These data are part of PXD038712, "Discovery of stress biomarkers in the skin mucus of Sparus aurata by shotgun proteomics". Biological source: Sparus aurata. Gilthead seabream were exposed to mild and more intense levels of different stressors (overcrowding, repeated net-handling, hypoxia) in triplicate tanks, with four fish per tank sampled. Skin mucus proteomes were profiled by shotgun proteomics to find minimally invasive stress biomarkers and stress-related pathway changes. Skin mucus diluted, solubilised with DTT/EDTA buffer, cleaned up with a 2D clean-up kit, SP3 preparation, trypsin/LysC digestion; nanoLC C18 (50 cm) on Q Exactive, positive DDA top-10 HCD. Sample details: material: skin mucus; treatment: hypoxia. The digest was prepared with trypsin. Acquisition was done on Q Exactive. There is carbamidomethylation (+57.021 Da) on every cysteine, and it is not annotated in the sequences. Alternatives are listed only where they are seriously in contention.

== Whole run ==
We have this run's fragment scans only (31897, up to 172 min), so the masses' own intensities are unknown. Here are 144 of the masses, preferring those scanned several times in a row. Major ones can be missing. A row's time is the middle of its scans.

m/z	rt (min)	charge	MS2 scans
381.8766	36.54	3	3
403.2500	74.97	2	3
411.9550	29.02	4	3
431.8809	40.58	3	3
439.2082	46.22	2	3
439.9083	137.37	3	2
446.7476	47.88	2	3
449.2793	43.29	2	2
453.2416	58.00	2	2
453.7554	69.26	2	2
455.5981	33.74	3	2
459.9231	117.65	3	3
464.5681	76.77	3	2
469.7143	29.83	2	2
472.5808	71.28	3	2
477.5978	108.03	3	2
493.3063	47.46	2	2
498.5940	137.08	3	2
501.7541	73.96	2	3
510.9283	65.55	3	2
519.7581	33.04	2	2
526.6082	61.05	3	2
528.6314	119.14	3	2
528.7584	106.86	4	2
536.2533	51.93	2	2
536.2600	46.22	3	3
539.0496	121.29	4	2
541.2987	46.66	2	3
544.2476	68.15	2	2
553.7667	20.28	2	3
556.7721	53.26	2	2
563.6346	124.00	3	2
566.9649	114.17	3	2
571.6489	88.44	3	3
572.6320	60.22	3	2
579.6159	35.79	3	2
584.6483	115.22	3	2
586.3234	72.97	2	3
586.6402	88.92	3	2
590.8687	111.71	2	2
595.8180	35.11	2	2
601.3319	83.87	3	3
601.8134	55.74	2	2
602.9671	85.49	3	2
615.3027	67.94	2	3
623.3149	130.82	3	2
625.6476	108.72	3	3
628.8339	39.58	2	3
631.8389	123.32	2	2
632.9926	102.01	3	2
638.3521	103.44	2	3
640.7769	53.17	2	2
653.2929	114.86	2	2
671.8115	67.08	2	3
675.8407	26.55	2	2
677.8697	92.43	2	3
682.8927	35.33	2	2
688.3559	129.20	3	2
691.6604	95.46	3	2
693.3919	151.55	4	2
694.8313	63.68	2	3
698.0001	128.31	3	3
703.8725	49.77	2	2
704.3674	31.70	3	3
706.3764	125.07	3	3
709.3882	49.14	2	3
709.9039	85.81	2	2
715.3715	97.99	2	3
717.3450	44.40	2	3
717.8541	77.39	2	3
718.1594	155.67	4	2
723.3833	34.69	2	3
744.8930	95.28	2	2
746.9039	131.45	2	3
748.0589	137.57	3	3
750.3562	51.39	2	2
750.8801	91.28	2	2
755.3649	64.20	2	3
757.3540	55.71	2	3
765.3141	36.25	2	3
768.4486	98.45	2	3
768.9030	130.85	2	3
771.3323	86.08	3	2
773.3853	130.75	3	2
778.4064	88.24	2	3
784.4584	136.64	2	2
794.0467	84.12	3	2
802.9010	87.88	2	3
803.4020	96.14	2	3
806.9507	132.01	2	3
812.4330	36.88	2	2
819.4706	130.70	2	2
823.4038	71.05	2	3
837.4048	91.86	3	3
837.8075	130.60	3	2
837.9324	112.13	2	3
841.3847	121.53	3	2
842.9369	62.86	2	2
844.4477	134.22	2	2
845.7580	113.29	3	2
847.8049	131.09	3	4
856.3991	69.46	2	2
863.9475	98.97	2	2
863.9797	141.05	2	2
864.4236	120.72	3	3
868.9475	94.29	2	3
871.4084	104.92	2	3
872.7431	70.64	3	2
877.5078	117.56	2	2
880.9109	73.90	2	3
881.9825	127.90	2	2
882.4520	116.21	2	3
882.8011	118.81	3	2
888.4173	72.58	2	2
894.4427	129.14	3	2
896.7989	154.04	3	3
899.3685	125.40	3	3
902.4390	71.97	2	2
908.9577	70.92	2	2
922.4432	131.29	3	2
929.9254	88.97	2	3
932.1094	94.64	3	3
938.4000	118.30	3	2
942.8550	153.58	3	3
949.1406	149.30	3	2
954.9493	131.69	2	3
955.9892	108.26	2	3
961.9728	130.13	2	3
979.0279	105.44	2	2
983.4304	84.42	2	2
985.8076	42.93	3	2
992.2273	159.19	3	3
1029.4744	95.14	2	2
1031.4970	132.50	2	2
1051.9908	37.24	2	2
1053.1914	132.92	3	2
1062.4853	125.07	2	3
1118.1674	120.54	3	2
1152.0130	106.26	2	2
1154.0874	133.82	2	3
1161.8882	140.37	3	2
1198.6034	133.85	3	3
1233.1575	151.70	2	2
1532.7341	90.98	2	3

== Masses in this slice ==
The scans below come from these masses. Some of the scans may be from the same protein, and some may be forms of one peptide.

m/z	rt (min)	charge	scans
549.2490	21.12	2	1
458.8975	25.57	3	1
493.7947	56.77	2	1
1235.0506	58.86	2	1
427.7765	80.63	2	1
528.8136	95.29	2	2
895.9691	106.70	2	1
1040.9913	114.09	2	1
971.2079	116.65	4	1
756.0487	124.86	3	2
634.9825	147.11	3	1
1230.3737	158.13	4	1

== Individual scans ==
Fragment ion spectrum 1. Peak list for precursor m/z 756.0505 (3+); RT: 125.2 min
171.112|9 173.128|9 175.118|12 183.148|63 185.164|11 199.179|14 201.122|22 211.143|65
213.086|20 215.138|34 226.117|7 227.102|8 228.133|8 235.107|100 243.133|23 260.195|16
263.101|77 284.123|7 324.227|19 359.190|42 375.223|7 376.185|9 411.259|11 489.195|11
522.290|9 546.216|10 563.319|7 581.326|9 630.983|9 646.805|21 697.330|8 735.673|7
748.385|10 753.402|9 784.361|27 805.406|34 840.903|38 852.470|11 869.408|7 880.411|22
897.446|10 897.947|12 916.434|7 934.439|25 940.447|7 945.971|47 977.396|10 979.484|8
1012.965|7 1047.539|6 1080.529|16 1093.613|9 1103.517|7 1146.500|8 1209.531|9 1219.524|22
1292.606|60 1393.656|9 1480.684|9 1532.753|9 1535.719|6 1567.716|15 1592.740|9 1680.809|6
Explained peaks:
* 173.128 = int LS-CO
* 183.148 = int IP-CO
* 201.122 = int LS
* 211.143 = int IP
* 213.086 = int PD
* 235.107 = a2
* 263.101 = b2
* 324.227 = int IPL
* 359.190 = y3
* 376.185 = b3
* 411.259 = int PLLS
* 630.983 = y17³⁺
* 646.805 = y11²⁺
* 697.330 = y12²⁺
* 784.361 = y14²⁺
* 840.903 = y15²⁺
* 880.411 = y7
* 897.446 = y16²⁺
* 897.947 = y16²⁺ M+1
* 945.971 = y17²⁺
* 979.484 = y8
* 1080.529 = y9
* 1292.606 = y11
* 1393.656 = y12
* 1480.684 = y13
* 1567.716 = y14
* 1680.809 = y15
Match: DFIPLLSSTPDTVSYRDPDK, 0.90
From: Caspase-1 (casp1, A8E0J8)

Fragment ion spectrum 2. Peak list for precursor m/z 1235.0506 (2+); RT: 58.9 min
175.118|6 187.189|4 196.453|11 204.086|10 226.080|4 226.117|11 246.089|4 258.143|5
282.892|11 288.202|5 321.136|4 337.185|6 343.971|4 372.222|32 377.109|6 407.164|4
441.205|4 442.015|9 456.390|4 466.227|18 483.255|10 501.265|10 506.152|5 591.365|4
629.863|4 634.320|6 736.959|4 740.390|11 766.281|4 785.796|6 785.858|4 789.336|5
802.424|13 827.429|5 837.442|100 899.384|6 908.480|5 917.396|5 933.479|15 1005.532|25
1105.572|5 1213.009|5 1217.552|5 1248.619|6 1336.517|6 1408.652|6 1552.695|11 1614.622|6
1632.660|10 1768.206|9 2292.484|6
Explained peaks:
* 226.117 = int QP
* 258.143 = y2-NH3
* 337.185 = int APPA
* 372.222 = y3
* 377.109 = int SCE
* 466.227 = int PPAAE
* 483.255 = y4-H2O
* 501.265 = y4
* 506.152 = int SCEE
* 740.390 = y7
* 789.336 = b7
* 837.442 = y8
* 899.384 = b8-H2O
* 908.480 = y9
* 917.396 = b8
* 1005.532 = y10
* 1248.619 = y12
* 1336.517 = b12
* 1408.652 = y13
* 1552.695 = y15
* 1632.660 = b15
Match: LGLSCEEQGSCDQPAPPAAEPQK, 0.99
From: Caspase-1 (casp1, A8E0J8)

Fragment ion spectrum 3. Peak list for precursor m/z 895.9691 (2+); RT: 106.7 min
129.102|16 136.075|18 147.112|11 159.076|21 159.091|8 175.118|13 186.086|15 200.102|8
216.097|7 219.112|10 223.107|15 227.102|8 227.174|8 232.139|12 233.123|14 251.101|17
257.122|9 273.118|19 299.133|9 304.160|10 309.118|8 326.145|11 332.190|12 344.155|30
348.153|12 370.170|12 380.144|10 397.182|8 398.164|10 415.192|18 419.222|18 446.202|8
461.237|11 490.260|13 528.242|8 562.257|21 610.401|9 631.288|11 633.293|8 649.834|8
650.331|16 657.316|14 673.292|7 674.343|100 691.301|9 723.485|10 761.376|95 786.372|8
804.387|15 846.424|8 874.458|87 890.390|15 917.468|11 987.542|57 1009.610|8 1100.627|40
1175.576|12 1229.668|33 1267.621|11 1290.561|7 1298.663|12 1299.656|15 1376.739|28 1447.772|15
Explained peaks:
* 129.102 = y1-H2O
* 147.112 = y1
* 159.076 = b2
* 186.086 = int GQ
* 200.102 = int QA
* 216.097 = b3
* 219.112 = int AF
* 227.174 = int LI
* 257.122 = int GQA
* 273.118 = int SGQ
* 326.145 = b4-H2O
* 332.190 = y3
* 344.155 = b4
* 348.153 = int AFE
* 397.182 = b5-H2O
* 398.164 = b5-NH3
* 415.192 = b5
* 419.222 = y4
* 461.237 = int AFEL
* 490.260 = y5
* 528.242 = int PSASNA
* 562.257 = b6
* 657.316 = y7-NH3
* 673.292 = b7-H2O
* 674.343 = y7
* 691.301 = b7
* 761.376 = y8
* 786.372 = b8-H2O
* 804.387 = b8
* 874.458 = y9
* 917.468 = b9
* 987.542 = y10
* 1100.627 = y11
* 1229.668 = y12
* 1376.739 = y13
* 1447.772 = y14
Match: ASGQAFELILSPSASNAK, 0.99
From: Stathmin (STMN1, A0A671W6H9)
Further peaks fit a co-eluting peptide: RLLNLLSQAQTASGPM[Oxidation]VEQASQDGR [z=3] - y1 175.118, y2 232.139, b5 610.401, y6 633.293, b6 723.485, y8 890.390, b9 1009.610, y12 1290.561

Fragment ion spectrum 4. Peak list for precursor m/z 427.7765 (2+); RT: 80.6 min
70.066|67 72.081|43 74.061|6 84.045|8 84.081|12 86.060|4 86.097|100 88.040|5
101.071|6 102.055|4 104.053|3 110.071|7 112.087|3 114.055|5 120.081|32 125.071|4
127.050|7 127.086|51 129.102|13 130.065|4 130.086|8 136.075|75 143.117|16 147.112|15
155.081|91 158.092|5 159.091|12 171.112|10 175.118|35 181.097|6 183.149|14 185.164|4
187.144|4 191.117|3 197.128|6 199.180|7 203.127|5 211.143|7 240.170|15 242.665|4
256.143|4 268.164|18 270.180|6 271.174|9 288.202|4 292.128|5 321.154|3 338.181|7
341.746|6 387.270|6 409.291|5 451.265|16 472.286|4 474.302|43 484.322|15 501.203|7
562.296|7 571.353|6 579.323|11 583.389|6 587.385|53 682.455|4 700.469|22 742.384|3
Explained peaks:
* 70.066 = P immonium
* 72.081 = V immonium
* 86.097 = L/I immonium
* 112.087 = R-NH3 immonium
* 127.086 = a2
* 155.081 = b2
* 158.092 = y1-NH3
* 175.118 = y1
* 183.149 = int PI-CO
* 211.143 = int PI
* 240.170 = a3
* 268.164 = b3
* 271.174 = y2-NH3
* 288.202 = y2
* 387.270 = y3
* 474.302 = y4
* 587.385 = y5
* 682.455 = y6-H2O
* 700.469 = y6
Match: GPILSVLR, 0.99
From: Cytosolic 5'-nucleotidase 1B-like (LOC115586106, A0A671YJJ7)

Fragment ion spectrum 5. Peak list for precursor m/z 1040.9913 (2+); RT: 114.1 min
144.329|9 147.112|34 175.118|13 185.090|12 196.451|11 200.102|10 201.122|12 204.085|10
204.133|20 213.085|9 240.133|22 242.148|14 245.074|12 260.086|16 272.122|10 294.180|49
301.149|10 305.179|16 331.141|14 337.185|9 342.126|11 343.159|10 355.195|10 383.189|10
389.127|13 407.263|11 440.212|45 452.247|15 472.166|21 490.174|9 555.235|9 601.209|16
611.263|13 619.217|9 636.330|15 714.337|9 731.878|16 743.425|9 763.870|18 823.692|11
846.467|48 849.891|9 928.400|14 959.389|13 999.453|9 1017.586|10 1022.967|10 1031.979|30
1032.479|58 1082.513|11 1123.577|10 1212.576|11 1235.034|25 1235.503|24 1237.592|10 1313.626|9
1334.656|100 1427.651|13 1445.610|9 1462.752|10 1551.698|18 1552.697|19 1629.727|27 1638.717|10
Explained peaks:
* 147.112 = y1
* 213.085 = b2-H2O
* 245.074 = int DE
* 260.086 = int SGD
* 294.180 = y2
* 337.185 = int EKP-H2O
* 342.126 = int PDE
* 343.159 = int IND
* 355.195 = int EKP
* 389.127 = int SGDE
* 407.263 = y3
* 440.212 = int PIND
* 472.166 = b5-H2O
* 490.174 = b5
* 601.209 = b6-H2O
* 619.217 = b6
* 636.330 = y5
* 731.878 = y12²⁺
* 846.467 = y7
* 959.389 = b9
* 1031.979 = p-H2O²⁺
* 1032.479 = p-NH3²⁺
* 1235.503 = b11
* 1237.592 = y10
* 1334.656 = y11
* 1462.752 = y12
Match: ETSGDEKPDEFPINDIFK, 0.99
From: Caspase-1 (casp1, A8E0J8)

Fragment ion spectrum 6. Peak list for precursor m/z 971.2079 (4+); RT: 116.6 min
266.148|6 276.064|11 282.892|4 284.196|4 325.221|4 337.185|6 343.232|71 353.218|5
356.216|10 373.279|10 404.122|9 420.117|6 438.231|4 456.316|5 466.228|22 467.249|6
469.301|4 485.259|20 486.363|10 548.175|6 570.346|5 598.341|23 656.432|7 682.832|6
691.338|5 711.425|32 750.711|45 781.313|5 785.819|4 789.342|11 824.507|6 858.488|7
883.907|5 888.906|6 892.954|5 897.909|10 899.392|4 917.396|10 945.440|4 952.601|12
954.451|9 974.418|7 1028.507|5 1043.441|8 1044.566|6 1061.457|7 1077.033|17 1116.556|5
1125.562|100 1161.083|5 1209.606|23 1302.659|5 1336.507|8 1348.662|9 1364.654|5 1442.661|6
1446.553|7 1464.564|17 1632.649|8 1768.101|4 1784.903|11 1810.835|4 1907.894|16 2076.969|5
Compared with scan 2, this peptide measures about 1412.72 Da heavier. Recurring here: scan 2's b7, b8, b12 and b15. Shifted by that mass: that scan's y3 to 1784.903 (y15 here).
Explained peaks:
* 266.148 = int PAP
* 276.064 = int CD
* 284.196 = b3
* 325.221 = y3-H2O
* 337.185 = int APPA
* 343.232 = y3
* 353.218 = b4-H2O
* 404.122 = int CDQ
* 420.117 = int GSCD
* 456.316 = y4
* 466.228 = int PPAAE
* 656.432 = y6
* 750.711 = y20³⁺
* 789.342 = b7
* 858.488 = y8
* 892.954 = y15²⁺
* 899.392 = b8-H2O
* 917.396 = b8
* 974.418 = b9
* 1028.507 = y18²⁺
* 1043.441 = b10-H2O
* 1044.566 = y9
* 1061.457 = b10
* 1077.033 = y19²⁺
* 1116.556 = y20-H2O²⁺
* 1125.562 = y20²⁺
* 1161.083 = y21²⁺
* 1209.606 = y22²⁺
* 1302.659 = y11
* 1336.507 = b12
* 1446.553 = b13-H2O
* 1464.564 = b13
* 1632.649 = b15
* 1784.903 = y15
Match: LGLSCEEQGSCDQPAPPAAEPQKEEEWSDSLIPVK, 0.90
From: Caspase-1 (casp1, A8E0J8)

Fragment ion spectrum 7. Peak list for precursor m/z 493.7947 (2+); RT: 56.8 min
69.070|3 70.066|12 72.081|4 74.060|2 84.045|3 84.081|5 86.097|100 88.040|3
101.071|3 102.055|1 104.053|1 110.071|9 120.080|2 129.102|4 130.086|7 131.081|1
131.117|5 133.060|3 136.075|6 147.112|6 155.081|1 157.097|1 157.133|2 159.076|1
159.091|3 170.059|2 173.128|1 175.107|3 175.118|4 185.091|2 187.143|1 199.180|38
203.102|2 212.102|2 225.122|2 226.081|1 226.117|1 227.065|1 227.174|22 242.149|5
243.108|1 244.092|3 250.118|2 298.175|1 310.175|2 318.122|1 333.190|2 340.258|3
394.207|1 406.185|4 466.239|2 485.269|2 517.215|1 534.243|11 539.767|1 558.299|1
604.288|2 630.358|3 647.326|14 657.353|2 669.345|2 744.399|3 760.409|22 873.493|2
Explained peaks:
* 84.045 = Q-NH3 immonium
* 86.097 = L/I immonium
* 101.071 = Q immonium
* 175.118 = y1
* 199.180 = a2
* 227.174 = b2
* 242.149 = int IQ
* 318.122 = y2-NH3
* 340.258 = b3
* 406.185 = y3
* 517.215 = y4-NH3
* 534.243 = y4
* 647.326 = y5
* 760.409 = y6
* 873.493 = y7
Match: IIIIQACR, 0.99
From: Caspase-1 (casp1, A8E0J8)

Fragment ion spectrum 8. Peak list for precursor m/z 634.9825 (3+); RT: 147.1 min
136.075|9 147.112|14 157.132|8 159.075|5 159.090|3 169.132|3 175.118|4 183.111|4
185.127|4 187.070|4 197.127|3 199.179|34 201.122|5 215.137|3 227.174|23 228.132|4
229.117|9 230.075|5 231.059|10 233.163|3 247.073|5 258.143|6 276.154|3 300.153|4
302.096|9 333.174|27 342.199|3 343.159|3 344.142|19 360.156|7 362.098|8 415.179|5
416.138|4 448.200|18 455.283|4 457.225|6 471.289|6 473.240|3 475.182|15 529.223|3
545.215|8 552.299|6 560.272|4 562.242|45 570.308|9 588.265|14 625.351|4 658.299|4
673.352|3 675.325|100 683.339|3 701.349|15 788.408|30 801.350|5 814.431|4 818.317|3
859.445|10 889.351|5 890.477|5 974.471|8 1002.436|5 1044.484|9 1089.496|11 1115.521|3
Explained peaks:
* 147.112 = y1
* 157.132 = int AI-CO
* 159.075 = int DA-CO
* 185.127 = int AI
* 187.070 = int DA
* 199.179 = a2
* 201.122 = int LD-CO
* 227.174 = b2
* 228.132 = int LN
* 229.117 = int LD
* 230.075 = int ND
* 231.059 = int DD
* 247.073 = int DM
* 258.143 = y2-H2O
* 276.154 = y2
* 300.153 = int DAI
* 302.096 = int DDA
* 333.174 = y3
* 342.199 = int LLD
* 343.159 = int LND
* 344.142 = int LDD
* 360.156 = int DML
* 362.098 = int DDM
* 415.179 = int LDDA
* 416.138 = int NDGE
* 448.200 = y4
* 455.283 = b4
* 457.225 = int LLDD
* 475.182 = int LDDM
* 545.215 = y5-NH3
* 552.299 = b5-H2O
* 562.242 = y5
* 570.308 = b5
* 658.299 = y6-NH3
* 673.352 = a6
* 675.325 = y6
* 683.339 = b6-H2O
* 701.349 = b6
* 788.408 = y7
* 814.431 = b7
* 859.445 = y8
* 974.471 = y9
* 1044.484 = b9
* 1089.496 = y10
* 1115.521 = b10
Match: LLLDDMLDDAILNDGEK, 0.99
From: a variant or close relative of Caspase-1 (casp1, A8E0J8)

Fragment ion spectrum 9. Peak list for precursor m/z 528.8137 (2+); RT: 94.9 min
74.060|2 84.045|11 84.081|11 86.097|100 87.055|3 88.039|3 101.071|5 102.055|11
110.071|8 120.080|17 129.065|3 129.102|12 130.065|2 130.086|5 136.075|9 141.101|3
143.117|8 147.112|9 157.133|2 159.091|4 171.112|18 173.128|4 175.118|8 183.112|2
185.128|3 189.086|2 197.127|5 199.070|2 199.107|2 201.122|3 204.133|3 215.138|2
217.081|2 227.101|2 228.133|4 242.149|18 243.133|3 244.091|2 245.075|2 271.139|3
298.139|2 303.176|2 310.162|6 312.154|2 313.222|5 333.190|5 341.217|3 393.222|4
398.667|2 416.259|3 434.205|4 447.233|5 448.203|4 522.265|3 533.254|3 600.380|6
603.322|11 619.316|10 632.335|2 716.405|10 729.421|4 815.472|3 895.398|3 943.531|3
Explained peaks:
* 84.081 = K-NH3 immonium
* 86.097 = L/I immonium
* 87.055 = N immonium
* 101.071 = int GA-CO
* 129.065 = int GA
* 129.102 = y1-H2O
* 130.086 = y1-NH3
* 143.117 = a2
* 147.112 = y1
* 159.091 = W immonium
* 171.112 = b2
* 228.133 = int GAV
* 242.149 = b3
* 271.139 = int GVN
* 313.222 = a4
* 333.190 = y2
* 341.217 = b4
* 447.233 = y3
* 603.322 = y5
* 716.405 = y6
* 815.472 = y7
* 943.531 = y9
Match: LGAVLGVNWK, 0.99
From: Caspase-1 (casp1, A8E0J8)
Further peaks fit a co-eluting peptide: AHDRDGSGVIGADELPEAFR [z=4] - y1 175.118, y3 393.222, y4 522.265, y5 619.316, b9 895.398

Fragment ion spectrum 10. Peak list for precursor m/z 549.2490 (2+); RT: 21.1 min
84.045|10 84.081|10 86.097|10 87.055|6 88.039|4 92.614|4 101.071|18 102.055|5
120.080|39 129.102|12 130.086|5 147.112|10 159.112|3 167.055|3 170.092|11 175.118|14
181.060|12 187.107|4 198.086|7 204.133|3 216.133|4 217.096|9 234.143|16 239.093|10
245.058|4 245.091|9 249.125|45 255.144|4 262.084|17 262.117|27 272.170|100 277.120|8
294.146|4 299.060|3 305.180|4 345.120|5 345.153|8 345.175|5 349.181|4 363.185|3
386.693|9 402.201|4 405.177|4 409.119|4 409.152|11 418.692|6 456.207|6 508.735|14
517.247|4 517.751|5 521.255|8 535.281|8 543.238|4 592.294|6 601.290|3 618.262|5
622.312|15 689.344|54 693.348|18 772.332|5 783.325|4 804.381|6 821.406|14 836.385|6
Explained peaks:
* 84.045 = E-H2O immonium
* 84.081 = K-NH3 immonium
* 87.055 = N immonium
* 102.055 = E immonium
* 120.080 = F immonium
* 129.102 = y1-H2O
* 130.086 = y1-NH3
* 147.112 = y1
* 216.133 = y2-H2O
* 234.143 = y2
* 245.091 = b2-NH3
* 262.117 = b2
* 345.153 = b3-CH4SO
* 345.175 = y7²⁺
* 363.185 = y3
* 386.693 = y8-CH4SO²⁺
* 409.152 = b3
* 418.692 = y8²⁺
* 456.207 = int PASAE
* 517.247 = p-CH4SO²⁺
* 517.751 = p-CH4SO²⁺ M+1
* 521.255 = y5
* 543.238 = int PASAES
* 592.294 = y6
* 689.344 = y7
* 836.385 = y8
Match: FNM[Oxidation]PASAESK, 0.99
From: SAP domain containing ribonucleoprotein (sarnp, A0A671UZD7)

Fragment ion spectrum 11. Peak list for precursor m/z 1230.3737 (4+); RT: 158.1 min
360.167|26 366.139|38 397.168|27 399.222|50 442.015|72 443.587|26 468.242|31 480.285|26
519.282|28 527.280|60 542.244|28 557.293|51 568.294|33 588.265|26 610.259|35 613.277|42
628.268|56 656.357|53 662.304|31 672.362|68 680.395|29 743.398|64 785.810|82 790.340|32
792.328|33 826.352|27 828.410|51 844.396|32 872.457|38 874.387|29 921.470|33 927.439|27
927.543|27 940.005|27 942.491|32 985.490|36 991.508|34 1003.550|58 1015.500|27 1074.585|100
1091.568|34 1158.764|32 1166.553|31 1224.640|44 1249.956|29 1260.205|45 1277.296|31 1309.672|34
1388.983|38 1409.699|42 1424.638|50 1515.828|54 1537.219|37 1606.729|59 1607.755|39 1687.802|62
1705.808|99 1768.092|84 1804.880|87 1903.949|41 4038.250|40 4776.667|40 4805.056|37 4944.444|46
Explained peaks: nothing assigned
Match: no reliable match

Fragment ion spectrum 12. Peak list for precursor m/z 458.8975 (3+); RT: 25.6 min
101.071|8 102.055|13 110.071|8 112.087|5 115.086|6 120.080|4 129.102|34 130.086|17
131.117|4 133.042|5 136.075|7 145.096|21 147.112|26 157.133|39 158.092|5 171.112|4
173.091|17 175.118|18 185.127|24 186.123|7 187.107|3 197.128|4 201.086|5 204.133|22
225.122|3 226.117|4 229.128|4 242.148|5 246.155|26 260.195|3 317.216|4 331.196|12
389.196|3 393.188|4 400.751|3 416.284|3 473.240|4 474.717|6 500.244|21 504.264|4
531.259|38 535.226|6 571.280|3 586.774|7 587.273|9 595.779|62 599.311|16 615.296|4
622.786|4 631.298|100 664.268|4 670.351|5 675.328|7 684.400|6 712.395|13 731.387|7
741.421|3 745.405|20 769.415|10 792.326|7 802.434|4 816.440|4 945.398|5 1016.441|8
Explained peaks:
* 101.071 = Q immonium
* 102.055 = E immonium
* 112.087 = R-NH3 immonium
* 133.042 = C(cam) immonium
* 157.133 = a2
* 158.092 = y1-NH3
* 173.091 = int AE-CO
* 175.118 = y1
* 185.127 = b2
* 201.086 = int AE
* 229.128 = y2-NH3
* 246.155 = y2
* 474.717 = y7²⁺
* 531.259 = y8²⁺
* 535.226 = y4
* 586.774 = y9-H2O²⁺
* 587.273 = y9-H2O²⁺ M+1
* 595.779 = y9²⁺
* 622.786 = y10-NH3²⁺
* 631.298 = y10²⁺
* 664.268 = y5
* 792.326 = y6
Match: LAELRQECEAR, 0.99
From: SAP domain containing ribonucleoprotein (sarnp, A0A671UZD7)

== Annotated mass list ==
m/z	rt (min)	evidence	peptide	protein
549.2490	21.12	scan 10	FNM[Oxidation]PASAESK	sarnp
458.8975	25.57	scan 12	LAELRQECEAR	sarnp
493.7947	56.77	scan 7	IIIIQACR	casp1
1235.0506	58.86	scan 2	LGLSCEEQGSCDQPAPPAAEPQK	casp1
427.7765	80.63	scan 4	GPILSVLR	Cytosolic 5'-nucleotidase 1B-like (A0A671YJJ7)
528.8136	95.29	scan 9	LGAVLGVNWK	casp1
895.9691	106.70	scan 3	ASGQAFELILSPSASNAK	STMN1
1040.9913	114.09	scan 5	ETSGDEKPDEFPINDIFK	casp1
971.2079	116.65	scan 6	LGLSCEEQGSCDQPAPPAAEPQKEEEWSDSLIPVK	casp1
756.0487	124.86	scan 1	DFIPLLSSTPDTVSYRDPDK	casp1
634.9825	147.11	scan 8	LLLDDMLDDAILNDGEK	a variant or close relative of casp1
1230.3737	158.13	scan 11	no label	-

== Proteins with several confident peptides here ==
- Scans 1, 2, 5, 6, 7, 8 and 9: 7 peptides of Caspase-1 (casp1, A8E0J8) or of its close relatives.
- Scans 10 and 12: 2 peptides of SAP domain containing ribonucleoprotein (sarnp, A0A671UZD7). These scans cover residues 18-28 and 115-124 of its 220 residues.